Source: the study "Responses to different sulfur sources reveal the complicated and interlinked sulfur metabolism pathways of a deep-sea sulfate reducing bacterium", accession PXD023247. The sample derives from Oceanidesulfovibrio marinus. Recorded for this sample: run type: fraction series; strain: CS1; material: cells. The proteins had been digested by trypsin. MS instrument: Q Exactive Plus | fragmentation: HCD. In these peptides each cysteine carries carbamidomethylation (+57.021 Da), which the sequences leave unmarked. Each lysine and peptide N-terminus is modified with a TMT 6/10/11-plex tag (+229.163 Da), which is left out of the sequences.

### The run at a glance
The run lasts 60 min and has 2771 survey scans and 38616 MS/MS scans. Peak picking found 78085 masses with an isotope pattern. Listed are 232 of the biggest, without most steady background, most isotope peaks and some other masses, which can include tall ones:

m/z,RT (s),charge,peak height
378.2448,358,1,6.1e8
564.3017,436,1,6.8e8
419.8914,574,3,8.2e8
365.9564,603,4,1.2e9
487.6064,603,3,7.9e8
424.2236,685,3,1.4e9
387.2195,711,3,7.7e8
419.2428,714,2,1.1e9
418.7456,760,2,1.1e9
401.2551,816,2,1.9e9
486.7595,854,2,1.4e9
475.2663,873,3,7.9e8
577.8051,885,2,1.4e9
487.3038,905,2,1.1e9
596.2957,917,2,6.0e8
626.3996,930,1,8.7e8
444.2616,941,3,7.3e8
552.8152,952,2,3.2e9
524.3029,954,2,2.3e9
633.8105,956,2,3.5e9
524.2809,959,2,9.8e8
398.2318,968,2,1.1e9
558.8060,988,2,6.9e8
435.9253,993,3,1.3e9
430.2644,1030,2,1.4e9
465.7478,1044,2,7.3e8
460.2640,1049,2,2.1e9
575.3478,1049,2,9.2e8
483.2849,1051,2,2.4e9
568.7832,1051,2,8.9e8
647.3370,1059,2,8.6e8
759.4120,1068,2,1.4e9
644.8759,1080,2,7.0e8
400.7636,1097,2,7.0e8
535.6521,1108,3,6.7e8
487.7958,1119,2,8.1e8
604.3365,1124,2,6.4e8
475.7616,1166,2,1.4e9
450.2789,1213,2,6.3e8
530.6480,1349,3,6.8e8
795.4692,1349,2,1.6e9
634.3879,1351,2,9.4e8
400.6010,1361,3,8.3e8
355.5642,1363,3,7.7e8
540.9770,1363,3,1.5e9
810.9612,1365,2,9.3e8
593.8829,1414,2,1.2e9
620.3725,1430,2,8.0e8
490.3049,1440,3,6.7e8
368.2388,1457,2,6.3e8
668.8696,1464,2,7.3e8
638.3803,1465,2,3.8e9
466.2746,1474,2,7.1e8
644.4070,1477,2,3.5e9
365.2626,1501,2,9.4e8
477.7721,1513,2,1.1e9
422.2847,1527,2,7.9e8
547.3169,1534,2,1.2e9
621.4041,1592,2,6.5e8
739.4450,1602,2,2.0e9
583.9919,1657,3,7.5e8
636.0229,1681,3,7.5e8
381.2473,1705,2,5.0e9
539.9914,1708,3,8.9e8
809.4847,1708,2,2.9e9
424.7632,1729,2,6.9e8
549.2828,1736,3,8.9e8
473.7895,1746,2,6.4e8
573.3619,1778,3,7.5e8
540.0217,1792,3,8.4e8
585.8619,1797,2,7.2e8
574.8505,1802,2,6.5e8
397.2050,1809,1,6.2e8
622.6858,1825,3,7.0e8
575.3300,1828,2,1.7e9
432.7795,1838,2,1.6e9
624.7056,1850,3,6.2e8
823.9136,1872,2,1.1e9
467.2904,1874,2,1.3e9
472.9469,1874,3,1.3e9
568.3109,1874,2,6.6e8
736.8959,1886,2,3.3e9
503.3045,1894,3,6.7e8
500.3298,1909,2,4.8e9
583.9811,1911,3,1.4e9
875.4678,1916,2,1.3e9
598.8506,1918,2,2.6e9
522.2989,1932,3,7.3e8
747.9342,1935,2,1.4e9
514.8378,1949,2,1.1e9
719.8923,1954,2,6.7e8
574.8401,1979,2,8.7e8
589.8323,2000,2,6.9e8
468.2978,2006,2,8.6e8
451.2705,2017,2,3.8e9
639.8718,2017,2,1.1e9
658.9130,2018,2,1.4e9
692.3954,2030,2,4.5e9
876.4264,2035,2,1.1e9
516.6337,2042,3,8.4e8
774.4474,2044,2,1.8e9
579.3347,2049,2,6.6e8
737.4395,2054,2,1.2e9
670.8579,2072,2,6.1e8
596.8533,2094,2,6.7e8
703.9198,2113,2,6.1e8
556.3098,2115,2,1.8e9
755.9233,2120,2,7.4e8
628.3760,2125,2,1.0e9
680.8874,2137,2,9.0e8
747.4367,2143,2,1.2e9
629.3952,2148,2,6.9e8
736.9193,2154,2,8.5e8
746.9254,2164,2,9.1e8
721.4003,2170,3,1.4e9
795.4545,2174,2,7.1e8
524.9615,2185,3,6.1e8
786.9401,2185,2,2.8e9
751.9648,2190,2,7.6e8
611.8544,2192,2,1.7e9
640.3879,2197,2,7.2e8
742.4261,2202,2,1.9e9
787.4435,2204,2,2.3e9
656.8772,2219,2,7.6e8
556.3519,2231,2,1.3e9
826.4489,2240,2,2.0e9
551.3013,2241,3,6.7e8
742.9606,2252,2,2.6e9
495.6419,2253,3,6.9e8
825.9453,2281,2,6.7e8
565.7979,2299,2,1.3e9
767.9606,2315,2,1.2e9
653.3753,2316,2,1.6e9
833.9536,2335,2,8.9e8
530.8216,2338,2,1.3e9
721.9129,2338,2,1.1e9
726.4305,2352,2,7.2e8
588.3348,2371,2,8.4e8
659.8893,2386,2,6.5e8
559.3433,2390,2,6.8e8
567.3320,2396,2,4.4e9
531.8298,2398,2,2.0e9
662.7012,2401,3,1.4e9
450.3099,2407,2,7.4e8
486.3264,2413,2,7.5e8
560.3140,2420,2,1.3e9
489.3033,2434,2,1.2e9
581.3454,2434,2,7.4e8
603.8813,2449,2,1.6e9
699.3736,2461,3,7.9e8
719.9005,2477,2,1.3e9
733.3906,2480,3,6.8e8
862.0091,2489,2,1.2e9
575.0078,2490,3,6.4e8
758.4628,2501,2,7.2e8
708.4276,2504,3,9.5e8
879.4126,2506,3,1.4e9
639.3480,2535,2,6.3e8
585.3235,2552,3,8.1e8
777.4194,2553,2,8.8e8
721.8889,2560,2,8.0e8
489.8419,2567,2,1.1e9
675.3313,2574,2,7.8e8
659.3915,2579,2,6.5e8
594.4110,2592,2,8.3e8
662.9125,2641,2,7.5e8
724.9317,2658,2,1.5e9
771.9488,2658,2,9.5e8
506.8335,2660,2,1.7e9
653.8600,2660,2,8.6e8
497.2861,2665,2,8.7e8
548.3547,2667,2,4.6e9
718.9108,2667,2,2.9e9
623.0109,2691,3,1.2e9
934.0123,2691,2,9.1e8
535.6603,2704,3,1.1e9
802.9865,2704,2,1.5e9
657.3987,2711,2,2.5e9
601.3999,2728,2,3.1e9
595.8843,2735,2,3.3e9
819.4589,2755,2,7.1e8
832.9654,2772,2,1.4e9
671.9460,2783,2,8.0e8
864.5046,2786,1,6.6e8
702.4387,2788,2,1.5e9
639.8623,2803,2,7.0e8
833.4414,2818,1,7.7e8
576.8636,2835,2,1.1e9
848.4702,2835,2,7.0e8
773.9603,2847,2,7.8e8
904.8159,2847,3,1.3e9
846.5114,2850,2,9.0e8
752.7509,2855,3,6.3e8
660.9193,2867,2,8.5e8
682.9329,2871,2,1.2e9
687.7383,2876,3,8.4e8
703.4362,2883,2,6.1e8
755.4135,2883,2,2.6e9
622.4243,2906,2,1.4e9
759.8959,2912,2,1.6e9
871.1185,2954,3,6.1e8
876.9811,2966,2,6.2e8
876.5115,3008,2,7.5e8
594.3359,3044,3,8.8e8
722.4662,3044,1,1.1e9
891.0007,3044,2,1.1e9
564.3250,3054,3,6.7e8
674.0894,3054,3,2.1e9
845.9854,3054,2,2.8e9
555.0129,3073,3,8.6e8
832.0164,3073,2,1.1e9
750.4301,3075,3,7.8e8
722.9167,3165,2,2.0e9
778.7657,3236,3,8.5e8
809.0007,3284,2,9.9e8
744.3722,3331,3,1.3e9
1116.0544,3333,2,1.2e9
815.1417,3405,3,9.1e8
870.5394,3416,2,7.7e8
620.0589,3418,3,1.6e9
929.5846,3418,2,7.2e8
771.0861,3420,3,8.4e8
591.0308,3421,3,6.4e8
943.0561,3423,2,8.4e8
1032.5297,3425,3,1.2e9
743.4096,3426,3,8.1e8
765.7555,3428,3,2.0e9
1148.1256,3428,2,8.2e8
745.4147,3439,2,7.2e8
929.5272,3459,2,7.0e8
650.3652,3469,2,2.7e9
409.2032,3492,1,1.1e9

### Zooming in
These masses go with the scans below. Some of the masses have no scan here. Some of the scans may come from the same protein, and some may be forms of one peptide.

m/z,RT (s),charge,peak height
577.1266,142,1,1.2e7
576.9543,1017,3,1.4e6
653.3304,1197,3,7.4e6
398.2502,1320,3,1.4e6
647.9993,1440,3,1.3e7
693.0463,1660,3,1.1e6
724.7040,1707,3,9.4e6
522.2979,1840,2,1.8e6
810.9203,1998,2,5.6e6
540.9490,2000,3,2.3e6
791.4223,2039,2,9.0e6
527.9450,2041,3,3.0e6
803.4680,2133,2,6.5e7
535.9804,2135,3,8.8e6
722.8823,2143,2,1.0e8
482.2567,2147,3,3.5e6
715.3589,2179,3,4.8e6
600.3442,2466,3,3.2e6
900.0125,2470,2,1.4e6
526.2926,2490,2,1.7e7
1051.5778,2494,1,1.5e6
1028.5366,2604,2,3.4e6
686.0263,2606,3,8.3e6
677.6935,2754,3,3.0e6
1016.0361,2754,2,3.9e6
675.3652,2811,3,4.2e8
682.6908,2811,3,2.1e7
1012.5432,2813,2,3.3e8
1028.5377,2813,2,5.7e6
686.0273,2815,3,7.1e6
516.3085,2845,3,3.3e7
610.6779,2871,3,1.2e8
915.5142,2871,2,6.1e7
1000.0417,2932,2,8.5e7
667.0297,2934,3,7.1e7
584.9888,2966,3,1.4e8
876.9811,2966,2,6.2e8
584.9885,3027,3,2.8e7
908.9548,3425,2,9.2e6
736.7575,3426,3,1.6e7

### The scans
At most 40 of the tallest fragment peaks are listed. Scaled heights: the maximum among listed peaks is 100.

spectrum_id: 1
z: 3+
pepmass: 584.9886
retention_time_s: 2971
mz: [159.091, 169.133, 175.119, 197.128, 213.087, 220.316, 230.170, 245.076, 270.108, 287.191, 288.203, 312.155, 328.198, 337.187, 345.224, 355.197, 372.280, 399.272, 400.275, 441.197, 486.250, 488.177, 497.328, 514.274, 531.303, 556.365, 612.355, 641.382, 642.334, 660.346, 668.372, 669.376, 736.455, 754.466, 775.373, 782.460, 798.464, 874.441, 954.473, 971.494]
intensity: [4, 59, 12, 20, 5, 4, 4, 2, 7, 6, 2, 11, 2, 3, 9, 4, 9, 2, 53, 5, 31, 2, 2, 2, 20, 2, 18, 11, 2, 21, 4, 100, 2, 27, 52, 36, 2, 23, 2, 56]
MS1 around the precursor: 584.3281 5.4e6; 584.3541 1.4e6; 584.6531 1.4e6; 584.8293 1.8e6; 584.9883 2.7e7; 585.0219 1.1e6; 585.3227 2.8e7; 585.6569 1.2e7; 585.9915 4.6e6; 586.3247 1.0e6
Fragment annotation:
y1 +R: 175.12
y2 +I: 288.20
y3 +G: 345.22
y4 +W: 531.30
y5 +E: 660.35
y6 +D: 775.37
y7 +V: 874.44
y8 +P: 971.49
y8²⁺: 486.25
b1 +G: 287.19
b2 +L: 400.28
b3 +P: 497.33
b4 +N[Deamidated]: 612.36
b5 +G: 669.38
b6 +L: 782.46
y3-NH3: 328.20
y4-NH3: 514.27
y5-H2O: 642.33
y8-NH3: 954.47
a2: 372.28
a5: 641.38
a6: 754.47
int. PV-CO: 169.13
int. PV: 197.13
int. PN[Deamidated]: 213.09
int. DE: 245.08
int. PN[Deamidated]G: 270.11
int. PVD: 312.16
int. PVDE: 441.20
int. DEWG: 488.18
immonium W: 159.09
intact tag: 230.17
Putative peptide: GLPN[Deamidated]GLPVDEWGIR [99%]

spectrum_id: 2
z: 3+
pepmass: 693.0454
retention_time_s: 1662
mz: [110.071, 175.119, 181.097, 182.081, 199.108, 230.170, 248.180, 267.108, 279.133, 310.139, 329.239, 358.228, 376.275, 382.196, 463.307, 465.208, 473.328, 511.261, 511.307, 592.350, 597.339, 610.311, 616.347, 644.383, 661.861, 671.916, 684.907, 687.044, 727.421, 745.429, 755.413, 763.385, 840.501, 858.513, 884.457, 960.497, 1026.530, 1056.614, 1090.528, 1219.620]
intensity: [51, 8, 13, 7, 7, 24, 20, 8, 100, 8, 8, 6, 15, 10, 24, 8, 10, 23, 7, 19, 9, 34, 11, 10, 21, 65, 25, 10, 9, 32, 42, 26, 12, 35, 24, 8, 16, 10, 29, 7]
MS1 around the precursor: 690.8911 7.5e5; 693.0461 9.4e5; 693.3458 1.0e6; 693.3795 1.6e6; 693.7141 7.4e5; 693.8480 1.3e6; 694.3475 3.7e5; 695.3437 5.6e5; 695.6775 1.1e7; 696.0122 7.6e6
Fragment annotation:
y1 +K: 376.28
y2 +S: 463.31
y3 +E: 592.35
y4 +Y: 755.41
y5 +E: 884.46
y6²⁺ +H: 511.26
y8 +PT: 1219.62
y8²⁺: 610.31
b1 +V: 329.24
b4 +VSE: 644.38
b5 +T: 745.43
b6 +I: 858.51
b8 +PT: 1056.61
b9²⁺ +H: 597.34
b10²⁺ +E: 661.86
b5-H2O: 727.42
b6-H2O: 840.50
precursor-H2O³⁺: 687.04
int. PT-H2O: 181.10
int. PT: 199.11
int. HE: 267.11
int. PTHE: 465.21
immonium H: 110.07
intact tag: 230.17
Putative peptide: VVSETIPTHEYESK [99%]

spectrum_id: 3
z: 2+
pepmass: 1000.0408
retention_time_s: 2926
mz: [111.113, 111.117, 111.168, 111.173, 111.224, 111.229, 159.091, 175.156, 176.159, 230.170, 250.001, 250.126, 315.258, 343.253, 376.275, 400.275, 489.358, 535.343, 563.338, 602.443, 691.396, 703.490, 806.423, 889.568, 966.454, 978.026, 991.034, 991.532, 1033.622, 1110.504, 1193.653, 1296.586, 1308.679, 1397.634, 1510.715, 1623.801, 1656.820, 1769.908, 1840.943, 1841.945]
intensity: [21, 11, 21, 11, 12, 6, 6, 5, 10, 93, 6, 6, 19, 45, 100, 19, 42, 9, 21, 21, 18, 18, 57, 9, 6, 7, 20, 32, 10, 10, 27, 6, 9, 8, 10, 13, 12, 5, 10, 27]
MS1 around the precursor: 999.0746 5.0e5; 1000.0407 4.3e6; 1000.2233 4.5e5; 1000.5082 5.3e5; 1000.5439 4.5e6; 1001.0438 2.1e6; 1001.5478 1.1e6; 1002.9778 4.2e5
Fragment annotation:
y1 +K: 376.28
y2 +L: 489.36
y3 +L: 602.44
y4 +T: 703.49
y5 +W: 889.57
y7 +GS: 1033.62
y8 +C: 1193.65
y9 +D: 1308.68
y12 +GYQ: 1656.82
b1 +L: 343.25
b2 +G: 400.28
b3 +Y: 563.34
b4 +Q: 691.40
b5 +D: 806.42
b6 +C: 966.45
b8 +GS: 1110.50
b9 +W: 1296.59
b10 +T: 1397.63
b11 +L: 1510.72
b12 +L: 1623.80
a1: 315.26
a3: 535.34
precursor-H2O²⁺: 991.03
precursor-NH3²⁺: 991.53
immonium W: 159.09
intact tag: 230.17
Putative peptide: LGYQDCGSWTLLK [99%]

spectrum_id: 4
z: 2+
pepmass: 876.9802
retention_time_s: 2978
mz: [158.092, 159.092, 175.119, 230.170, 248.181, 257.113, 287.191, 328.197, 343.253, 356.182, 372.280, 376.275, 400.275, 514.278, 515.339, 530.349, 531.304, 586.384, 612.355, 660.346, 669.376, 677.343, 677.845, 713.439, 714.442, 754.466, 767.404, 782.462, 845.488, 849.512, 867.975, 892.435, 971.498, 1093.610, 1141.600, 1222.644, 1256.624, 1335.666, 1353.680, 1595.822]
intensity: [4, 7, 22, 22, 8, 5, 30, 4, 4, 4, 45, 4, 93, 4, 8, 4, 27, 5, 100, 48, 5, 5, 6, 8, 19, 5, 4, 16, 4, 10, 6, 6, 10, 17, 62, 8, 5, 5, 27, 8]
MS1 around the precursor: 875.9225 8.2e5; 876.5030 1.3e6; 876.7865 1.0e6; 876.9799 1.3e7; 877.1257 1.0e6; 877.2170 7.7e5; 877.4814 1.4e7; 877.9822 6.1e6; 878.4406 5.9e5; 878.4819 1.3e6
The same neutral mass as scan 1, at another charge and at about the same time. Shared peaks include scan 1's b2, b4, b5, b6, y1, y4, y5 and y8.
Fragment annotation:
y1 +R: 175.12
y4 +WGI: 531.30
y5 +E: 660.35
y8 +PVD: 971.50
y10 +GL: 1141.60
y11 +N[Deamidated]: 1256.62
y12 +P: 1353.68
y12²⁺: 677.34
b1 +G: 287.19
b2 +L: 400.28
b4 +PN[Deamidated]: 612.36
b5 +G: 669.38
b6 +L: 782.46
b9 +PVD: 1093.61
b10 +E: 1222.64
y1-NH3: 158.09
y3-NH3: 328.20
y4-NH3: 514.28
y12-H2O: 1335.67
a2: 372.28
a6: 754.47
precursor-H2O²⁺: 867.98
immonium W: 159.09
intact tag: 230.17
y12²⁺ 13C: 677.85
Putative peptide: GLPN[Deamidated]GLPVDEWGIR [99%]

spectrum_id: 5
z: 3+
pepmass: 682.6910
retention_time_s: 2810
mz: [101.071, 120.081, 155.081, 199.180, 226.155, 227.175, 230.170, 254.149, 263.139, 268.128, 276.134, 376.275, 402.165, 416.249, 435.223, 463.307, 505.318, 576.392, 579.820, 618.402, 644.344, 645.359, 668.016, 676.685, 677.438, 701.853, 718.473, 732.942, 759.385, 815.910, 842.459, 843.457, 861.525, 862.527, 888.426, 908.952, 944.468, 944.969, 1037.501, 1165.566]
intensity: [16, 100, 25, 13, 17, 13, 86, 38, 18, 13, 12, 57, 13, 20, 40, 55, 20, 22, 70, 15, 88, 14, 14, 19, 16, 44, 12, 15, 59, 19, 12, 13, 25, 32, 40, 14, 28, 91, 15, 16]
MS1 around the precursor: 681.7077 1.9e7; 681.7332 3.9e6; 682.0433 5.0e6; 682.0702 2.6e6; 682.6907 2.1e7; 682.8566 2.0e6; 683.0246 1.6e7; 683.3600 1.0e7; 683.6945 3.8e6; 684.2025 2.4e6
Fragment annotation: none made
Putative peptide: none found

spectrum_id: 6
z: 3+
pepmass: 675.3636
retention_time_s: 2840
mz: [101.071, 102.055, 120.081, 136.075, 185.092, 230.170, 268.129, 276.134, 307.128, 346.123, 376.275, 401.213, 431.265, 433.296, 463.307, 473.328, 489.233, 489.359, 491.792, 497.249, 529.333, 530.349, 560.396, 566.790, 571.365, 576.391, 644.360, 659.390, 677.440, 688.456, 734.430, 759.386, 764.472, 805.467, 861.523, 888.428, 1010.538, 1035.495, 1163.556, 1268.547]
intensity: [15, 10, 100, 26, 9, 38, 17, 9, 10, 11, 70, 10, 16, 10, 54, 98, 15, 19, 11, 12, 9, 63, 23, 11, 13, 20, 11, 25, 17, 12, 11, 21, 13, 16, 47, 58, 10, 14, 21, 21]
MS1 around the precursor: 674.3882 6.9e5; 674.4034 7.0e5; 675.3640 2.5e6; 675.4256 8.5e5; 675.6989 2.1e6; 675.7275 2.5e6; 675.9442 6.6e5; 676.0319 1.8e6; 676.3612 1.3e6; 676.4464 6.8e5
Fragment annotation:
y1 +K: 376.28
y2 +S: 463.31
y3 +L: 576.39
y4 +T: 677.44
y5 +S: 764.47
y6 +P: 861.52
y6²⁺: 431.27
b2 +WI: 529.33
b3 +D: 644.36
b4 +D: 759.39
b5 +E: 888.43
b6 +F: 1035.50
b7 +Q: 1163.56
int. PS: 185.09
int. FQ: 276.13
immonium Q: 101.07
immonium E: 102.06
immonium F: 120.08
intact tag: 230.17
Putative peptide: WIDDEFQPSTLSK [99%]

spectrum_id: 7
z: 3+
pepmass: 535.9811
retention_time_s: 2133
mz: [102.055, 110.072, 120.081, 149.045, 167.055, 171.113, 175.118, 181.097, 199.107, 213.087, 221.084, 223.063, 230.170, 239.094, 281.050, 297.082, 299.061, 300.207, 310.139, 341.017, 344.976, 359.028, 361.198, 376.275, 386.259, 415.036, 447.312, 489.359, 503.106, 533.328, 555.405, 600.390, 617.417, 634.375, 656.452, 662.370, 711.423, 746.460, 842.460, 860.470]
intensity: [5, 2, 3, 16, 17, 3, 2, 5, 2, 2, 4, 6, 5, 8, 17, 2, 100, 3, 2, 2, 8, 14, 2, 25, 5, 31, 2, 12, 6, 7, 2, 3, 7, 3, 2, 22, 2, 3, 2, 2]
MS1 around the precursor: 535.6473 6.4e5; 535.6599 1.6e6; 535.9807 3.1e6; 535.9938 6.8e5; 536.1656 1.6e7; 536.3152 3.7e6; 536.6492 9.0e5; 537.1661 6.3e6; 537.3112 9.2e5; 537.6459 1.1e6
Fragment annotation:
y1 +K: 376.28
y2 +I: 489.36
y3 +Q: 617.42
y4 +E: 746.46
b2 +GV: 386.26
b3 +F: 533.33
b4 +E: 662.37
b6 +PT: 860.47
y3-NH3: 600.39
b6-H2O: 842.46
a4: 634.38
immonium E: 102.06
immonium F: 120.08
intact tag: 230.17
Putative peptide: GVFEPTEQIK [99%]

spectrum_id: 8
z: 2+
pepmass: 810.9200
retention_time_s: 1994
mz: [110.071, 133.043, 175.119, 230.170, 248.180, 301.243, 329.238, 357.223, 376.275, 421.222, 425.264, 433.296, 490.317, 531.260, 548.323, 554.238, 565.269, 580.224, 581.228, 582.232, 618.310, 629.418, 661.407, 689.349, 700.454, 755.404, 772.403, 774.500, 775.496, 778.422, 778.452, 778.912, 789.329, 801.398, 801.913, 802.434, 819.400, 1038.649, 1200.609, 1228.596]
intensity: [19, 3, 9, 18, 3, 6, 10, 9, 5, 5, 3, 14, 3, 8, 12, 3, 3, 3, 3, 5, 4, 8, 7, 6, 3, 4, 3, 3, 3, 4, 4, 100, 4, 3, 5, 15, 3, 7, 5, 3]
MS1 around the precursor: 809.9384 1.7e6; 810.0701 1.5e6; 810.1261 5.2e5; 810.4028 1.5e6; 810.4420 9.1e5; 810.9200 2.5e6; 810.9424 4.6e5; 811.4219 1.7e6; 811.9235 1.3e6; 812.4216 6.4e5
Fragment annotation:
y1 +R: 175.12
y3 +M[Oxidation]V: 421.22
y7: 819.40
b1 +V: 329.24
b3 +CE: 618.31
b4 +A: 689.35
b5 +L: 802.43
b9: 1200.61
y3-CH4SO: 357.22
y7-CH4SO: 755.40
y7-H2O: 801.40
y11-CH4SO: 1228.60
a1: 301.24
precursor-H2O²⁺: 801.91
immonium C(cam): 133.04
intact tag: 230.17
Putative peptide: VCEALPSVDM[Oxidation]VR [99%]

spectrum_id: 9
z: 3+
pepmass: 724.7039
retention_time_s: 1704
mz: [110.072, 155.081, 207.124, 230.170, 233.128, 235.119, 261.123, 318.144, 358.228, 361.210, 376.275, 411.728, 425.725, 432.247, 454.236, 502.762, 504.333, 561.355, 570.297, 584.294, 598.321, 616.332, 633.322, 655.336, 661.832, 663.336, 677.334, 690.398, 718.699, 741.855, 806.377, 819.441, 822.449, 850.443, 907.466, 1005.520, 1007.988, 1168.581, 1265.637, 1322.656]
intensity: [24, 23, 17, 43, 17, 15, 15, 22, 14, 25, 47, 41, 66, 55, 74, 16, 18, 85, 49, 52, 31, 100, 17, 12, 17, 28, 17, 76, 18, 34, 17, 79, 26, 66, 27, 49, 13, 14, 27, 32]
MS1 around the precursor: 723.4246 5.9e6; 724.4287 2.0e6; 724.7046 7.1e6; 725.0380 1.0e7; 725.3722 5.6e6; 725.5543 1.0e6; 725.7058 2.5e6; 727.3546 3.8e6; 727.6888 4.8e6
Fragment annotation:
y1 +K: 376.28
y2 +Q: 504.33
y3 +G: 561.36
y4 +E: 690.40
y5 +E: 819.44
y6 +W: 1005.52
y7 +Y: 1168.58
y8 +P: 1265.64
y8²⁺: 633.32
y9 +G: 1322.66
y9²⁺: 661.83
b1 +M: 361.21
b2 +A: 432.25
b4 +PS: 616.33
b6 +PH: 850.44
b6²⁺: 425.73
b7 +G: 907.47
b7²⁺: 454.24
b8²⁺ +P: 502.76
b9²⁺ +Y: 584.29
b10²⁺ +W: 677.33
b11²⁺ +E: 741.86
b12²⁺ +E: 806.38
b4-H2O: 598.32
a6: 822.45
precursor-H2O³⁺: 718.70
int. GP: 155.08
int. PH-CO: 207.12
int. PY-CO: 233.13
int. PH: 235.12
int. PY: 261.12
int. GPY: 318.14
immonium H: 110.07
intact tag: 230.17
Putative peptide: MAPSPHGPYWEEGQK [99%]

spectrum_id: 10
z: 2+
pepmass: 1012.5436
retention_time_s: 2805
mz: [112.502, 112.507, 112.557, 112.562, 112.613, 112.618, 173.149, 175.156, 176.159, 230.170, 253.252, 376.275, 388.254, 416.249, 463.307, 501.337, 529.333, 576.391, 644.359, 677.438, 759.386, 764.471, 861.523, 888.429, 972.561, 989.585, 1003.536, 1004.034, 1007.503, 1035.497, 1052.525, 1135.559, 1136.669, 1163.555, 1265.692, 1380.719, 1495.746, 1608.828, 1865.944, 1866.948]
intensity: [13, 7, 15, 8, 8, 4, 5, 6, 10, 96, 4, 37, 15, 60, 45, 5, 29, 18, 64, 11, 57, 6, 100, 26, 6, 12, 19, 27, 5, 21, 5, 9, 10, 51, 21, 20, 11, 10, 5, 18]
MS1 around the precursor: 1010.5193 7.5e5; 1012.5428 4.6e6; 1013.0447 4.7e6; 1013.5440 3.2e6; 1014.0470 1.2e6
Same neutral mass as scan 6, in a different charge state. The peaks in common include scan 6's b6, b7, y1, y2, y3, y4, y5 and y6.
Fragment annotation:
y1 +K: 376.28
y2 +S: 463.31
y3 +L: 576.39
y4 +T: 677.44
y5 +S: 764.47
y6 +P: 861.52
y7 +Q: 989.59
y9 +EF: 1265.69
y10 +D: 1380.72
y11 +D: 1495.75
y12 +I: 1608.83
b1 +W: 416.25
b2 +I: 529.33
b3 +D: 644.36
b4 +D: 759.39
b5 +E: 888.43
b6 +F: 1035.50
b7 +Q: 1163.56
y7-NH3: 972.56
a1: 388.25
a2: 501.34
a6: 1007.50
a7: 1135.56
precursor-H2O²⁺: 1003.54
precursor-NH3²⁺: 1004.03
intact tag: 230.17
Putative peptide: WIDDEFQPSTLSK [99%]

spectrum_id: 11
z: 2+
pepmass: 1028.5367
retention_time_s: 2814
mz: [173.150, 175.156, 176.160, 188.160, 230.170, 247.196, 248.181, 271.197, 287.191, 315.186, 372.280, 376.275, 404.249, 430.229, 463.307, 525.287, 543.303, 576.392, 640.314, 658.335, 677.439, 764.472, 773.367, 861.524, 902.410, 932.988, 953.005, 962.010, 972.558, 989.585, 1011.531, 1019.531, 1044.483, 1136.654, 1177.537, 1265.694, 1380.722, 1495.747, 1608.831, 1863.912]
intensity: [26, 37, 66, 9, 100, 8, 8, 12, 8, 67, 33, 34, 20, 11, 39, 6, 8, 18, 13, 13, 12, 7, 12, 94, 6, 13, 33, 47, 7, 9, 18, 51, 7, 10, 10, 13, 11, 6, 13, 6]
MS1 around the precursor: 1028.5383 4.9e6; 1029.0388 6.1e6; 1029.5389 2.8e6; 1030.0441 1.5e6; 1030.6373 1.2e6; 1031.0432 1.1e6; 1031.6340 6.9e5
Against scan 10, this peptide measures about 31.99 Da heavier. Recurring here: scan 10's y4, y5, y6, y7, y9, y10, y11 and y12.
Fragment annotation:
y1 +K: 376.28
y2 +S: 463.31
y3 +L: 576.39
y4 +T: 677.44
y5 +S: 764.47
y6 +P: 861.52
y7 +Q: 989.59
y8 +F: 1136.65
y9 +E: 1265.69
y10 +D: 1380.72
y11 +D: 1495.75
y12 +I: 1608.83
y7-NH3: 972.56
b3-H2O: 658.34
b4-H2O: 773.37
b5-H2O: 902.41
b7-H2O: 1177.54
precursor-H2O²⁺: 1019.53
intact tag: 230.17
Putative peptide: W[Dioxidation]IDDEFQPSTLSK [90%]

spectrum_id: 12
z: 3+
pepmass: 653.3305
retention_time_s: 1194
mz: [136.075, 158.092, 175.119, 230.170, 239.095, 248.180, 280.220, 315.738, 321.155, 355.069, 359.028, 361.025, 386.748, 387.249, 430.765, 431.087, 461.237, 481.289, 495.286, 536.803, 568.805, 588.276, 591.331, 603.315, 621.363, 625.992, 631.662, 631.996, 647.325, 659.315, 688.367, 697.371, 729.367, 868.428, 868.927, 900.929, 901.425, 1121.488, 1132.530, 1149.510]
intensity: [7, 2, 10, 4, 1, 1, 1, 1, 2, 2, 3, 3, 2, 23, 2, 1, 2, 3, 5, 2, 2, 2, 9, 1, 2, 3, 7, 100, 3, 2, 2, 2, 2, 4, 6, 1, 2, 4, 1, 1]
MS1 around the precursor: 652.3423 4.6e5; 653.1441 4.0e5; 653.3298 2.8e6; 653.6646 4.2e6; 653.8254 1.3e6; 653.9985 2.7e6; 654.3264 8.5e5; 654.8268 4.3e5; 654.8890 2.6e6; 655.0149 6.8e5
Fragment annotation:
y1 +R: 175.12
y4 +SYY: 588.28
y5 +A: 659.32
b3²⁺ +KAD: 387.25
b4²⁺ +S: 430.77
b5²⁺ +E: 495.29
b6²⁺ +M[Oxidation]: 568.81
b9²⁺ +YAS: 729.37
y1-NH3: 158.09
y2-NH3: 321.16
y9-CH4SO: 1121.49
precursor-CH4SO³⁺: 632.00
precursor-H2O³⁺: 647.33
immonium Y: 136.08
intact tag: 230.17
Putative peptide: KADSEM[Oxidation]YASYYR [99%]

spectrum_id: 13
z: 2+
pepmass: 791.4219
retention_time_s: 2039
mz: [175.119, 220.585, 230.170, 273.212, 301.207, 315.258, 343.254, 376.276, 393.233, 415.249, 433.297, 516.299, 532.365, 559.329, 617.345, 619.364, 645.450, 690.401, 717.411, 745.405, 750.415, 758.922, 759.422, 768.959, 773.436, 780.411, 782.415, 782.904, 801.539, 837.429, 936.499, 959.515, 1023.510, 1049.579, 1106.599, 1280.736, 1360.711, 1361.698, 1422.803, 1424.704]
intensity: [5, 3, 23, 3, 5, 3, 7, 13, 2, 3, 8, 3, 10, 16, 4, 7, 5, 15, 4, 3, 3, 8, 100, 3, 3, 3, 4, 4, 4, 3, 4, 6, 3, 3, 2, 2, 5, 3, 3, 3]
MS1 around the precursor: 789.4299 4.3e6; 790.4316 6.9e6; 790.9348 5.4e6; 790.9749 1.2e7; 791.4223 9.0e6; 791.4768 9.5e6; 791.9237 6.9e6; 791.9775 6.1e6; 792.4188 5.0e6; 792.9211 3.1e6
Fragment annotation:
y1 +K: 376.28
y2 +G: 433.30
y4 +GE: 619.36
y5 +A: 690.40
y6 +M[Oxidation]: 837.43
y7 +W: 1023.51
b1 +L: 343.25
b3 +TD: 559.33
b4 +W: 745.41
y6-CH4SO: 773.44
y7-CH4SO: 959.52
a1: 315.26
a4: 717.41
precursor-CH4SO²⁺: 759.42
precursor-H2O²⁺: 782.42
precursor-NH3²⁺: 782.90
intact tag: 230.17
Putative peptide: LTDWM[Oxidation]AGEGK [99%]

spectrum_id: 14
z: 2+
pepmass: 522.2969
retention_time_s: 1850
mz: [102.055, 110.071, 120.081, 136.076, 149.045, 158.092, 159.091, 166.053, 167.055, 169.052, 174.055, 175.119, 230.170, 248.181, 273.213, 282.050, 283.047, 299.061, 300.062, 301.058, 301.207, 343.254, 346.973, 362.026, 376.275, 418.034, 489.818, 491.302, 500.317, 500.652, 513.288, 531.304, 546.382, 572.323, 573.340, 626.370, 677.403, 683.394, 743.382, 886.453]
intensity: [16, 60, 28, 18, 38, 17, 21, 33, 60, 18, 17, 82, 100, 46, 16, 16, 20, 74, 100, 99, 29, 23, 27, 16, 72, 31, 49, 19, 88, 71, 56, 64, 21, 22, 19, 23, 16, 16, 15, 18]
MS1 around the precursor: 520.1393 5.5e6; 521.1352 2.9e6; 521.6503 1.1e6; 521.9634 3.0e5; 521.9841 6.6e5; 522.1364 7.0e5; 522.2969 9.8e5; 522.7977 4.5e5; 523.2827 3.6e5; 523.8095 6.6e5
Fragment annotation:
y1 +R: 175.12
y4 +LGW: 531.30
y6 +PD: 743.38
b1 +A: 301.21
b3 +PD: 513.29
b4 +L: 626.37
b5 +G: 683.39
y1-NH3: 158.09
a1: 273.21
immonium W: 159.09
intact tag: 230.17
Putative peptide: APDLGWR [75%]

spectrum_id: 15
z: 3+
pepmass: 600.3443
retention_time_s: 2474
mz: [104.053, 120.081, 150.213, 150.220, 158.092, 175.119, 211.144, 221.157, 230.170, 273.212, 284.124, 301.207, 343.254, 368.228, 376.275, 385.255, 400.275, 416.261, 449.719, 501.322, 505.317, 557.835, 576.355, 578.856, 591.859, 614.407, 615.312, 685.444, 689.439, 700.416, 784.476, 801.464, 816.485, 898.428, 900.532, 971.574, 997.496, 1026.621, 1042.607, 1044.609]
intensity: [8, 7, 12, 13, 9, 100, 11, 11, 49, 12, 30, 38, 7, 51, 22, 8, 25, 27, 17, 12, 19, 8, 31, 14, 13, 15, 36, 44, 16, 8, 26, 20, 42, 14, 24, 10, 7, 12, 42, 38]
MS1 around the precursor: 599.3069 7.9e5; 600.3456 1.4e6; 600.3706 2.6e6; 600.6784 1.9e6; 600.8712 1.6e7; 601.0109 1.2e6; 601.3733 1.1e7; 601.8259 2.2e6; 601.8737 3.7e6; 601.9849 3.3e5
Fragment annotation:
y1 +K: 376.28
y2 +E: 505.32
y3 +A: 576.36
y4 +L: 689.44
b4: 615.31
b7 +PGE: 898.43
b8 +V: 997.50
intact tag: 230.17
Putative peptide: GAPCPGEVLLAEK [98%]

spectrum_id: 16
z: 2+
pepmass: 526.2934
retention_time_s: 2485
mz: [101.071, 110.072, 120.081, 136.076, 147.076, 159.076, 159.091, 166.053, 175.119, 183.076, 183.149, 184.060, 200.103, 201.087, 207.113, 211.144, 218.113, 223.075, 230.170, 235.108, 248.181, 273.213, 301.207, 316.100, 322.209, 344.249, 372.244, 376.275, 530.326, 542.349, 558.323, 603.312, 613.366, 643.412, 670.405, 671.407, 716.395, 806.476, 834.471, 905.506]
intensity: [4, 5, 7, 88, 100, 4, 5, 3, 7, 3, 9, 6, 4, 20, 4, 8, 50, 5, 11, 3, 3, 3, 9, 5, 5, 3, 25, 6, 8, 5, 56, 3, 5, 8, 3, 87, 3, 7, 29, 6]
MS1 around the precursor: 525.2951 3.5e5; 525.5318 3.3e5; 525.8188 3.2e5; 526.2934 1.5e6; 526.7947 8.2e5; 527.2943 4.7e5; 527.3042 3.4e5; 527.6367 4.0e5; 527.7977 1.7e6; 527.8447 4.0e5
Fragment annotation:
y1 +Q: 147.08
y2 +A: 218.11
b1 +A: 301.21
b2 +A: 372.24
b3 +W: 558.32
b4 +L: 671.41
b5 +Y: 834.47
b6 +A: 905.51
y2-H2O: 200.10
y2-NH3: 201.09
a1: 273.21
a2: 344.25
a3: 530.33
a4: 643.41
a5: 806.48
int. YA-CO: 207.11
int. YA: 235.11
immonium Q: 101.07
immonium Y: 136.08
immonium W: 159.09
intact tag: 230.17
Putative peptide: AAWLYAQ [99%]

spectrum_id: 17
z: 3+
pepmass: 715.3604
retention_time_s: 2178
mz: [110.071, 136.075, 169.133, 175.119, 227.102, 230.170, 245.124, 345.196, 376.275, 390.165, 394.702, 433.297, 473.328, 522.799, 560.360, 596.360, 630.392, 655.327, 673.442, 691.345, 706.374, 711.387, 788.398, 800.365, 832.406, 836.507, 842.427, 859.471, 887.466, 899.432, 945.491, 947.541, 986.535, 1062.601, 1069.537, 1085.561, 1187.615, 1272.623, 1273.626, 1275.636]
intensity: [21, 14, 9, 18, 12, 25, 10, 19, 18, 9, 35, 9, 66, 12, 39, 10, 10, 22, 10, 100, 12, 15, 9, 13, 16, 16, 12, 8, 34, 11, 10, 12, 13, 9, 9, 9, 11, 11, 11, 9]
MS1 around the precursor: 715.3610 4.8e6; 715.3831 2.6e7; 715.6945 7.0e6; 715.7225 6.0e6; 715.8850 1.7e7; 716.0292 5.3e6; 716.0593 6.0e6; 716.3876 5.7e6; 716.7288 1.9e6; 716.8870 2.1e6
Fragment annotation:
y1 +K: 376.28
y2 +G: 433.30
y3 +Y: 596.36
y4 +D: 711.39
y5 +M: 842.43
b6: 832.41
b7 +I: 945.49
immonium H: 110.07
immonium Y: 136.08
intact tag: 230.17
Putative peptide: EVDGMAIYGHMDYGK [99%]
Likely co-fragmented peptide: DYYEVLGVSR/2 at m/z 715.38, with y1 175.12, y6 630.39, b4 800.37, b5 899.43, b7 1069.54, y9 1085.56

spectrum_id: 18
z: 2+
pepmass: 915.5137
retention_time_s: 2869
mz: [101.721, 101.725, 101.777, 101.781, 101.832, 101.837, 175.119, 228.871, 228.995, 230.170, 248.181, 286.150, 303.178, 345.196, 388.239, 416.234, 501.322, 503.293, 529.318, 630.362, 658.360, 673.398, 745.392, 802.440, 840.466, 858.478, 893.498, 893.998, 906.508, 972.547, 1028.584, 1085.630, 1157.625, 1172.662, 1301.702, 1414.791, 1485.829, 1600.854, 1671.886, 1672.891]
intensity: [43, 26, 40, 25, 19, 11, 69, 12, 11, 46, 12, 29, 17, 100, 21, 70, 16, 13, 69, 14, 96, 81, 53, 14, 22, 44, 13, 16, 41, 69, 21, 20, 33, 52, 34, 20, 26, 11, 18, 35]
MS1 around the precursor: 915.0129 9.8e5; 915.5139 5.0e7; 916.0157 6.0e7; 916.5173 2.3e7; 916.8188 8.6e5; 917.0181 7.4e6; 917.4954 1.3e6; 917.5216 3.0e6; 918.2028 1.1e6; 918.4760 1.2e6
Fragment annotation:
y1 +R: 175.12
y2 +Q: 303.18
y4 +TV: 503.29
y6 +GL: 673.40
y7 +E: 802.44
y9 +GL: 972.55
y10 +I: 1085.63
y11 +S: 1172.66
y12 +E: 1301.70
y13 +L: 1414.79
y14 +A: 1485.83
b1 +D: 345.20
b2 +A: 416.23
b3 +L: 529.32
b4 +E: 658.36
b5 +S: 745.39
b6 +I: 858.48
b8 +GL: 1028.58
b9 +E: 1157.63
y2-NH3: 286.15
b6-H2O: 840.47
a2: 388.24
a3: 501.32
a4: 630.36
precursor-H2O²⁺: 906.51
intact tag: 230.17
Putative peptide: DALESIGLEGLTVQR [99%]

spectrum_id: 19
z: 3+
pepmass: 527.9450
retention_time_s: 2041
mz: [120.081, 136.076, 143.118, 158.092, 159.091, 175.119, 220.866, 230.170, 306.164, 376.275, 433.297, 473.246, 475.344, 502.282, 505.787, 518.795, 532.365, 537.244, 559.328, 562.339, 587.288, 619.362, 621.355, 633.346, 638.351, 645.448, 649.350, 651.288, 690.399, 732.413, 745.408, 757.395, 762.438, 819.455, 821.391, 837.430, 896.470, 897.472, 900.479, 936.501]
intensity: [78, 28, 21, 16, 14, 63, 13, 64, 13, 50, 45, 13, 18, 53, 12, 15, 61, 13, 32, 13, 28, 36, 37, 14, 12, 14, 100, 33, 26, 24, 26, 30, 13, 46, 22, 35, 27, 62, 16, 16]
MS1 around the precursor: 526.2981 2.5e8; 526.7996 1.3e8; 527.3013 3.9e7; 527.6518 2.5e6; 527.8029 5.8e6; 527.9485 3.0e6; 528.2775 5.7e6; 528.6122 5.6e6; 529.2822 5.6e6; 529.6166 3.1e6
Same neutral mass as scan 13, at another charge and at about the same time. Shared peaks include scan 13's b3, b4, y1, y2, y4, y5 and y6.
Fragment annotation:
y1 +K: 376.28
y2 +G: 433.30
y3 +E: 562.34
y4 +G: 619.36
y5 +A: 690.40
y6 +M[Oxidation]: 837.43
b3 +LTD: 559.33
b4 +W: 745.41
immonium W: 159.09
intact tag: 230.17
Putative peptide: LTDWM[Oxidation]AGEGK [90%]

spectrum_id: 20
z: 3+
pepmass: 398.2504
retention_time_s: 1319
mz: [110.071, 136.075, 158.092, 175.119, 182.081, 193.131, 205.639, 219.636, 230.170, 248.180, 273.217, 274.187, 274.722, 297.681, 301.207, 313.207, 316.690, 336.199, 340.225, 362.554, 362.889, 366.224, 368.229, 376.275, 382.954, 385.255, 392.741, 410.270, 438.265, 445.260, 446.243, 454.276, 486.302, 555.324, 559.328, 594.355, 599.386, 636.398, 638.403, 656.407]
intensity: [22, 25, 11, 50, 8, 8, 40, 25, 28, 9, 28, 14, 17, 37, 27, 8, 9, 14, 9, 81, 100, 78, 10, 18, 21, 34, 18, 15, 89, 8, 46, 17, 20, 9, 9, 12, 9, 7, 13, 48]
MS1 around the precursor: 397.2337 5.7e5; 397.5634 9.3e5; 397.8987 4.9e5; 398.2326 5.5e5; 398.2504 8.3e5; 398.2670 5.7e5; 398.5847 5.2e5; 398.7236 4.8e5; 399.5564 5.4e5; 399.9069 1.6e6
Fragment annotation:
y1 +R: 175.12
y3 +PI: 385.26
y3²⁺: 193.13
y4 +T: 486.30
y5 +L: 599.39
y6 +G: 656.41
b1 +A: 301.21
b2 +H: 438.27
b2²⁺: 219.64
b4 +VG: 594.36
b4²⁺: 297.68
y1-NH3: 158.09
y3-NH3: 368.23
y6-H2O: 638.40
a2: 410.27
immonium H: 110.07
intact tag: 230.17
Putative peptide: AHVGLTPIR [99%]

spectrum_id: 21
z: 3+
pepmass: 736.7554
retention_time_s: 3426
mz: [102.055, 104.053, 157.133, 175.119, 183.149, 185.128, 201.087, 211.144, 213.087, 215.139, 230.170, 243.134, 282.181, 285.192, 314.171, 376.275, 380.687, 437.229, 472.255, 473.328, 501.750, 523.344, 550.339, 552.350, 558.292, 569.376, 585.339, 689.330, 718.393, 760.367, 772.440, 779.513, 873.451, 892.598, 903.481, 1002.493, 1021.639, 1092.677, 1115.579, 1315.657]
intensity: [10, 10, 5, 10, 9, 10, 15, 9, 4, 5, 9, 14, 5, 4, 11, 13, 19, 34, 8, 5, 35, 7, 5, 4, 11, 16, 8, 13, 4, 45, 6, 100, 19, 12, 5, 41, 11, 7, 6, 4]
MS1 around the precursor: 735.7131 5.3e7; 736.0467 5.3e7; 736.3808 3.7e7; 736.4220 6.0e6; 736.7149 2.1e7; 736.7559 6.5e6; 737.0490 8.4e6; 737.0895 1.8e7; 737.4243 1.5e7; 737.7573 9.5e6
Fragment annotation:
y1 +R: 175.12
y5: 569.38
y5²⁺: 285.19
y7 +PL: 779.51
y8 +L: 892.60
y9 +E: 1021.64
y10 +A: 1092.68
b4: 689.33
b5 +A: 760.37
b6 +I: 873.45
b7 +E: 1002.49
b8 +L: 1115.58
b10 +AE: 1315.66
y5-NH3: 552.35
int. AI-CO: 157.13
int. LP-CO: 183.15
int. AI: 185.13
int. EA: 201.09
int. LP: 211.14
int. IE-CO: 215.14
int. IE: 243.13
int. LPA: 282.18
int. EAI: 314.17
immonium E: 102.06
intact tag: 230.17
Putative peptide: NSEEAIELAELPLPAILR isolated at M+1 [99%]

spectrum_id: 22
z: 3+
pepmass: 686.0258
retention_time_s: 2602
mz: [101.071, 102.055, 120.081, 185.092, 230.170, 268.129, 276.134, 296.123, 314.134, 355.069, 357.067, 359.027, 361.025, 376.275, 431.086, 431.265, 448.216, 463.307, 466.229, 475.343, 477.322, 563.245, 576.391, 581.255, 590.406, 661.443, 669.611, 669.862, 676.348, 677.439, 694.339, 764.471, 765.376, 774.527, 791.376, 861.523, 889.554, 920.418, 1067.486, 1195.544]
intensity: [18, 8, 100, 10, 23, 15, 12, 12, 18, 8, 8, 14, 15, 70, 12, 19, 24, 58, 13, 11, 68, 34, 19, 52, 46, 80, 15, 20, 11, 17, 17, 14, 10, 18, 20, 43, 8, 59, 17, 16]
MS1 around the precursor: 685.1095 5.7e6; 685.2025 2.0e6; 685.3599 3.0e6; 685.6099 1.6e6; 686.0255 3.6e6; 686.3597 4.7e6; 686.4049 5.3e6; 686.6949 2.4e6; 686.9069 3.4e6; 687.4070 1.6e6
Same neutral mass as scan 11, at another charge, but 4 min earlier. Shared peaks include scan 11's y1, y2, y3, y4, y5 and y6.
Fragment annotation:
y1 +K: 376.28
y2 +S: 463.31
y3 +L: 576.39
y4 +T: 677.44
y5 +S: 764.47
y6 +P: 861.52
y6²⁺: 431.27
b3 +W[Dioxidation]ID: 676.35
b4 +D: 791.38
b5 +E: 920.42
b6 +F: 1067.49
b7 +Q: 1195.54
int. PS: 185.09
int. FQ: 276.13
immonium Q: 101.07
immonium E: 102.06
immonium F: 120.08
intact tag: 230.17
Putative peptide: W[Dioxidation]IDDEFQPSTLSK [85%]

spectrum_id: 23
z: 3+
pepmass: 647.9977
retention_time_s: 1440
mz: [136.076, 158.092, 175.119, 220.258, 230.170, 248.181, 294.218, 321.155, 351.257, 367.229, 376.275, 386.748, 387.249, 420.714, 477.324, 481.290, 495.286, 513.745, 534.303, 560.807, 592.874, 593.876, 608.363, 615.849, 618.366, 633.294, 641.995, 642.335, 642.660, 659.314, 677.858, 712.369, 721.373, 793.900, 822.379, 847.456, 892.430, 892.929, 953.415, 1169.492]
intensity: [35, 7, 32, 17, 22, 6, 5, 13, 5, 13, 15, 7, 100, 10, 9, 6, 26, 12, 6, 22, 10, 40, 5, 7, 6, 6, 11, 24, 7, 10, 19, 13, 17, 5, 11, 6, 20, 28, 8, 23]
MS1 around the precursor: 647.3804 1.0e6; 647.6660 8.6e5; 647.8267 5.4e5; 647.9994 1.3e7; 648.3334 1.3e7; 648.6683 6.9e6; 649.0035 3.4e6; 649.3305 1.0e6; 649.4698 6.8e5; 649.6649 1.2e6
Against scan 12, the neutral mass is about 16.00 Da lighter. The peaks in common include that scan's b3²⁺, b5²⁺, y1 and y5. Shifted by that mass, divided by the ion's charge: that scan's b6²⁺ to 560.81, b9²⁺ to 721.37.
Fragment annotation:
y1 +R: 175.12
y5: 659.31
y6 +Y: 822.38
y7 +M: 953.42
y9 +SE: 1169.49
b1²⁺ +K: 294.22
b3²⁺ +AD: 387.25
b5²⁺ +SE: 495.29
b6²⁺ +M: 560.81
b7²⁺ +Y: 642.34
b8²⁺ +A: 677.86
b9²⁺ +S: 721.37
y1-NH3: 158.09
y2-NH3: 321.16
b9-H2O²⁺: 712.37
b10-H2O²⁺: 793.90
precursor-H2O³⁺: 642.00
immonium Y: 136.08
intact tag: 230.17
Putative peptide: KADSEMYASYYR [99%]

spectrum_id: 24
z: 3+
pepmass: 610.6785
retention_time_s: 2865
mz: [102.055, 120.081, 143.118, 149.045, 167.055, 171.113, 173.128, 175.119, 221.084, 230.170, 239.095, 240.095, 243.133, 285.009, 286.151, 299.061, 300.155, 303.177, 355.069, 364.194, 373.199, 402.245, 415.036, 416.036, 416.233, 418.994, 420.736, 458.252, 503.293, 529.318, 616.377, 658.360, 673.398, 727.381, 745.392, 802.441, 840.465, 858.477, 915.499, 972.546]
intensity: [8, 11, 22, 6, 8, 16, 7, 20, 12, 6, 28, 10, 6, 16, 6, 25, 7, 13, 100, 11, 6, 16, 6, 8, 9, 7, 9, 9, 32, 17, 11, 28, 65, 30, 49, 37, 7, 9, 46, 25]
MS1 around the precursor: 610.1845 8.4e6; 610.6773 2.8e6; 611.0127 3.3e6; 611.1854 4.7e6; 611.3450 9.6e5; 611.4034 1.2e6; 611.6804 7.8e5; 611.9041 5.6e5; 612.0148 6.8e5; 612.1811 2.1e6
Same neutral mass as scan 18, at another charge and at about the same time. Shared peaks include that scan's b5, b6, y1, y2, y4, y6, y7 and y9.
Fragment annotation:
y1 +R: 175.12
y2 +Q: 303.18
y3 +V: 402.25
y4 +T: 503.29
y5 +L: 616.38
y6 +G: 673.40
y7 +E: 802.44
y9 +GL: 972.55
b2 +DA: 416.23
b3 +L: 529.32
b4 +E: 658.36
b5 +S: 745.39
b6 +I: 858.48
b7 +G: 915.50
y2-NH3: 286.15
b5-H2O: 727.38
b6-H2O: 840.47
int. IG-CO: 143.12
int. IG: 171.11
int. LE: 243.13
int. GLE: 300.16
immonium E: 102.06
intact tag: 230.17
Putative peptide: DALESIGLEGLTVQR [99%]

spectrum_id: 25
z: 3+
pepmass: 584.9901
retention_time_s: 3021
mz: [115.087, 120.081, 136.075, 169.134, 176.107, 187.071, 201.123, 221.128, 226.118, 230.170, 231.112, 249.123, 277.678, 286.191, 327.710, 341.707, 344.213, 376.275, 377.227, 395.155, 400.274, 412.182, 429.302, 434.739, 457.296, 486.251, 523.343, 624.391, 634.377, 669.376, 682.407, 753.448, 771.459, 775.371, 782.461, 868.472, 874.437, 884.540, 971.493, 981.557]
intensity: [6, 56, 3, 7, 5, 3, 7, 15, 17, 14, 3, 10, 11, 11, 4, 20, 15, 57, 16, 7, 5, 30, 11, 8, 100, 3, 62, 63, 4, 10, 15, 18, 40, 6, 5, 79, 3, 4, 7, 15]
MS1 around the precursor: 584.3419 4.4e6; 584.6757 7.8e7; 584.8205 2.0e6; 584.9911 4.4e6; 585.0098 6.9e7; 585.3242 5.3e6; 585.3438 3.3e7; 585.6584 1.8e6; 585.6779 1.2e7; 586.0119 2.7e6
Fragment annotation:
y6: 775.37
y7 +V: 874.44
y8 +P: 971.49
y8²⁺: 486.25
b2 +GL: 400.27
b5 +PN[Deamidated]G: 669.38
b6 +L: 782.46
intact tag: 230.17
Putative peptide: GLPN[Deamidated]GLPVDEWGIR [50%]

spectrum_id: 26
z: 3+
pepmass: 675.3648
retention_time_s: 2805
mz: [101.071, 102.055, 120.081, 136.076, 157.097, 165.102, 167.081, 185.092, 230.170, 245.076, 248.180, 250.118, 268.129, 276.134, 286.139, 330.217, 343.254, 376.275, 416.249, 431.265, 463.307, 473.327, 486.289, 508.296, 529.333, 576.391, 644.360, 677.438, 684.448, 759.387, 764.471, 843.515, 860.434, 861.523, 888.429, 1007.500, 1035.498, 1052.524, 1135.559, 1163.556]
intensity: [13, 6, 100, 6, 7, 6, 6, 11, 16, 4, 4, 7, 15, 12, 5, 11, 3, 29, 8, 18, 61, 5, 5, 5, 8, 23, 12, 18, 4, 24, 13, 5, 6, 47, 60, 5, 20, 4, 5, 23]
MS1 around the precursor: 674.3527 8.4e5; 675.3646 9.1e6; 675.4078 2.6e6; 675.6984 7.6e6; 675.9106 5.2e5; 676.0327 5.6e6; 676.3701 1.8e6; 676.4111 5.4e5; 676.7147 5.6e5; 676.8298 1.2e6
The same neutral mass as scan 10, at another charge and at about the same time. Shared peaks include that scan's b6, b7, y1, y2, y3, y4, y5 and y6.
Fragment annotation:
y1 +K: 376.28
y2 +S: 463.31
y3 +L: 576.39
y4 +T: 677.44
y5 +S: 764.47
y6 +P: 861.52
y6²⁺: 431.27
b1 +W: 416.25
b2 +I: 529.33
b3 +D: 644.36
b4 +D: 759.39
b5 +E: 888.43
b6 +F: 1035.50
b7 +Q: 1163.56
y4-H2O²⁺: 330.22
y6-H2O: 843.52
y7-H2O²⁺: 486.29
a5: 860.43
a6: 1007.50
a7: 1135.56
int. PS-CO: 157.10
int. PS-H2O: 167.08
int. PS: 185.09
int. DE: 245.08
int. PST-H2O: 268.13
int. FQ: 276.13
int. PST: 286.14
immonium Q: 101.07
immonium E: 102.06
immonium F: 120.08
intact tag: 230.17
Putative peptide: WIDDEFQPSTLSK [99%]

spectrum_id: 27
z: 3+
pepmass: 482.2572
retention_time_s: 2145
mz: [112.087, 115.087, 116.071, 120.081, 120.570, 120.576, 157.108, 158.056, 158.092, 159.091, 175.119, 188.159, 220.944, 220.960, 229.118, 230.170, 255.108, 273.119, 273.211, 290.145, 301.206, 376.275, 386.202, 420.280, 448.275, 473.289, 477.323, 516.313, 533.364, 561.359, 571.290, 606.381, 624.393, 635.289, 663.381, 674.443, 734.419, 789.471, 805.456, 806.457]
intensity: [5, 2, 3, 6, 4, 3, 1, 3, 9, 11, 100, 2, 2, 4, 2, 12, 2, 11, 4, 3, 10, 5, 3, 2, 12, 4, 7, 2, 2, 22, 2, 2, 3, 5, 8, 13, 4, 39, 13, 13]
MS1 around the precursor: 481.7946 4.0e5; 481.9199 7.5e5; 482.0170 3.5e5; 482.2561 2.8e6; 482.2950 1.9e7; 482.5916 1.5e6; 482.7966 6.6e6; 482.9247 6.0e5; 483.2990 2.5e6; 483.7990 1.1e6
Fragment annotation:
y1 +K: 376.28
y2 +T: 477.32
y3 +F: 624.39
b3 +EM[Oxidation]E: 635.29
y3-H2O: 606.38
b3-CH4SO: 571.29
immonium F: 120.08
immonium W: 159.09
intact tag: 230.17
Putative peptide: EM[Oxidation]EWFTK [90%]

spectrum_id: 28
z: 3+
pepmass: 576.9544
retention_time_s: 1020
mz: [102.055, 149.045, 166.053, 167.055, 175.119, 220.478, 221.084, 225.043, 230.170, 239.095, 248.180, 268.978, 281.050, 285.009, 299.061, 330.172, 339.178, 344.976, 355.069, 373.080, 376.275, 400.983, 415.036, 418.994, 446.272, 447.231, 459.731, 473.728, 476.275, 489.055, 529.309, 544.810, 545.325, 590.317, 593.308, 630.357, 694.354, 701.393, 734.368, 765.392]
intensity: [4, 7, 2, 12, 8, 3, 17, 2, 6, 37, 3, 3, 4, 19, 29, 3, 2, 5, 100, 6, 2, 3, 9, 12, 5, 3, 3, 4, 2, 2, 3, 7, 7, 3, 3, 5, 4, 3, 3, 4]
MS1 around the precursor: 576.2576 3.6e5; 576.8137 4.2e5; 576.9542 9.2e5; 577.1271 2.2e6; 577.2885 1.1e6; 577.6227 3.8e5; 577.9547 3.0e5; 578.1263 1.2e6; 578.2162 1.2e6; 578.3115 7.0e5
Fragment annotation:
y1 +R: 175.12
y4 +SAL: 446.27
y5 +M[Oxidation]: 593.31
y6 +T: 694.35
y7 +A: 765.39
b2 +M[Oxidation]V: 476.28
b3 +N: 590.32
b5 +SG: 734.37
y5-CH4SO: 529.31
y6-CH4SO: 630.36
y7-CH4SO: 701.39
immonium E: 102.06
intact tag: 230.17
Putative peptide: M[Oxidation]VNSGTEATM[Oxidation]SALR [90%]

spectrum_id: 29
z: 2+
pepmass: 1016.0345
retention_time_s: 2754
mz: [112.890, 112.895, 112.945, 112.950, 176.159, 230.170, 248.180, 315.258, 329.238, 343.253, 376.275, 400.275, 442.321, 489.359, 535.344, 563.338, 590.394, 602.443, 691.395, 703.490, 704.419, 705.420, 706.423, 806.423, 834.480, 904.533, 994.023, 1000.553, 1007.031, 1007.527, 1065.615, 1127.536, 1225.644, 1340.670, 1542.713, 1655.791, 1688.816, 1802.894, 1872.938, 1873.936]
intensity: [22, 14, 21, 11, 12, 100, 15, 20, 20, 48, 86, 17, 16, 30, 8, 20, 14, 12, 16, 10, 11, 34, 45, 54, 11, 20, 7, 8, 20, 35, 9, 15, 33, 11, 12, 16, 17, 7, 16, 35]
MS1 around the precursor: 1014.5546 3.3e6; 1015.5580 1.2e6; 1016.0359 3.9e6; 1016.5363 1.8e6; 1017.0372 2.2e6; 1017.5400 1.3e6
Compared with scan 3, the neutral mass is about 31.99 Da heavier. Recurring here: that scan's b2, b3, b4, b5, y1, y2, y3 and y4. Moved by the same mass: scan 3's b11 to 1542.71, b12 to 1655.79, y7 to 1065.62, y8 to 1225.64, y9 to 1340.67.
Fragment annotation:
y1 +K: 376.28
y2 +L: 489.36
y3 +L: 602.44
y4 +T: 703.49
y7 +GSW[Dioxidation]: 1065.62
y8 +C: 1225.64
y9 +D: 1340.67
y12 +GYQ: 1688.82
b1 +L: 343.25
b2 +G: 400.28
b3 +Y: 563.34
b4 +Q: 691.40
b5 +D: 806.42
b11: 1542.71
b12 +L: 1655.79
y5-NH3: 904.53
a1: 315.26
a3: 535.34
precursor-H2O²⁺: 1007.03
precursor-NH3²⁺: 1007.53
intact tag: 230.17
Putative peptide: LGYQDCGSW[Dioxidation]TLLK [90%]

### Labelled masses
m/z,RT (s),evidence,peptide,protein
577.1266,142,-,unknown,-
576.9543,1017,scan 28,M[Oxidation]VNSGTEATM[Oxidation]SALR,hemL
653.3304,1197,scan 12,KADSEM[Oxidation]YASYYR,hemL
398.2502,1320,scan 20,AHVGLTPIR,Carbohydrate ABC transporter substrate-binding protein (A0A6P1ZCR0)
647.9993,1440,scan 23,KADSEMYASYYR,hemL
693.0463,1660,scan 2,VVSETIPTHEYESK,Carbohydrate ABC transporter substrate-binding protein (A0A6P1ZCR0)
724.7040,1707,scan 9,MAPSPHGPYWEEGQK,Carbohydrate ABC transporter substrate-binding protein (A0A6P1ZCR0)
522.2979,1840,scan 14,APDLGWR (uncertain),"Carbohydrate ABC transporter substrate-binding protein (A0A6P1ZCR0), if the peptide is right"
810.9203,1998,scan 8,VCEALPSVDM[Oxidation]VR,hemL
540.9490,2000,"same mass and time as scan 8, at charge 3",VCEALPSVDM[Oxidation]VR,hemL
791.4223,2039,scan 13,LTDWM[Oxidation]AGEGK,Carbohydrate ABC transporter substrate-binding protein (A0A6P1ZCR0)
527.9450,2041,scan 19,LTDWM[Oxidation]AGEGK,Carbohydrate ABC transporter substrate-binding protein (A0A6P1ZCR0)
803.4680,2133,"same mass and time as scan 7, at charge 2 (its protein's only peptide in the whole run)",GVFEPTEQIK,Uncharacterized protein (A0A6P1ZQ12) (rests on one peptide)
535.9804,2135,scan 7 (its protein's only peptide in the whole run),GVFEPTEQIK,Uncharacterized protein (A0A6P1ZQ12) (rests on one peptide)
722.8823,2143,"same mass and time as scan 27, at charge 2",EM[Oxidation]EWFTK,Carbohydrate ABC transporter substrate-binding protein (A0A6P1ZCR0)
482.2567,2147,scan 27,EM[Oxidation]EWFTK,Carbohydrate ABC transporter substrate-binding protein (A0A6P1ZCR0)
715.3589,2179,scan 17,EVDGMAIYGHMDYGK,Carbohydrate ABC transporter substrate-binding protein (A0A6P1ZCR0)
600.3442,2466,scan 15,GAPCPGEVLLAEK,hemL
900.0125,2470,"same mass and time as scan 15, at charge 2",GAPCPGEVLLAEK,hemL
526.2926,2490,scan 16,AAWLYAQ,Carbohydrate ABC transporter substrate-binding protein (A0A6P1ZCR0)
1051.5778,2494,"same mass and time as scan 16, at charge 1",AAWLYAQ,Carbohydrate ABC transporter substrate-binding protein (A0A6P1ZCR0)
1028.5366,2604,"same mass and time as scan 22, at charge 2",W[Dioxidation]IDDEFQPSTLSK,Carbohydrate ABC transporter substrate-binding protein (A0A6P1ZCR0)
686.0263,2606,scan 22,W[Dioxidation]IDDEFQPSTLSK,Carbohydrate ABC transporter substrate-binding protein (A0A6P1ZCR0)
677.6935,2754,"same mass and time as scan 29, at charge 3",LGYQDCGSW[Dioxidation]TLLK,Carbohydrate ABC transporter substrate-binding protein (A0A6P1ZCR0)
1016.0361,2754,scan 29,LGYQDCGSW[Dioxidation]TLLK,Carbohydrate ABC transporter substrate-binding protein (A0A6P1ZCR0)
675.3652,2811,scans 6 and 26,WIDDEFQPSTLSK,Carbohydrate ABC transporter substrate-binding protein (A0A6P1ZCR0)
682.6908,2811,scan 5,unknown,-
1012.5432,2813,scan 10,WIDDEFQPSTLSK,Carbohydrate ABC transporter substrate-binding protein (A0A6P1ZCR0)
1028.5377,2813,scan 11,W[Dioxidation]IDDEFQPSTLSK,Carbohydrate ABC transporter substrate-binding protein (A0A6P1ZCR0)
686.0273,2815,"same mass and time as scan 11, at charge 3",W[Dioxidation]IDDEFQPSTLSK,Carbohydrate ABC transporter substrate-binding protein (A0A6P1ZCR0)
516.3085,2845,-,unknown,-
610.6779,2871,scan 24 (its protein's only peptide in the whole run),DALESIGLEGLTVQR,secF (rests on one peptide)
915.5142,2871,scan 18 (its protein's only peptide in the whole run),DALESIGLEGLTVQR,secF (rests on one peptide)
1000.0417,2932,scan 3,LGYQDCGSWTLLK,Carbohydrate ABC transporter substrate-binding protein (A0A6P1ZCR0)
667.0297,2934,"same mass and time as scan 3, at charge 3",LGYQDCGSWTLLK,Carbohydrate ABC transporter substrate-binding protein (A0A6P1ZCR0)
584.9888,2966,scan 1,GLPN[Deamidated]GLPVDEWGIR,Carbohydrate ABC transporter substrate-binding protein (A0A6P1ZCR0)
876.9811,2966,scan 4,GLPN[Deamidated]GLPVDEWGIR,Carbohydrate ABC transporter substrate-binding protein (A0A6P1ZCR0)
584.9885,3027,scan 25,GLPN[Deamidated]GLPVDEWGIR (only a guess),"Carbohydrate ABC transporter substrate-binding protein (A0A6P1ZCR0), if the peptide is right"
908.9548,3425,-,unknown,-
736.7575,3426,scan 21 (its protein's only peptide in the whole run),NSEEAIELAELPLPAILR isolated at M+1,Uncharacterized protein (A0A6P1ZQ12) (rests on one peptide)

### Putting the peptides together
- Scans 1, 2, 3, 4, 6, 9, 10, 11, 13, 16, 17, 19, 20, 22, 26, 27 and 29: 10 peptides of Carbohydrate ABC transporter substrate-binding protein (DQK91_16830, A0A6P1ZCR0). These scans cover residues 38-50, 56-62, 74-87, 148-157, 240-254, 277-290, 380-407, 416-422 and 434-442 of its 580 residues. Scans 14 and 25 may belong here too.
- Scans 7 and 21: 2 peptides of Uncharacterized protein (DQK91_01505, A0A6P1ZQ12). These scans cover residues 66-83 and 95-104 of its 113 residues.
- Scans 8, 12, 15, 23 and 28: 4 peptides of Glutamate-1-semialdehyde 2,1-aminomutase (hemL, A0A6P1ZE28). These scans cover residues 86-124 and 371-382 of its 422 residues.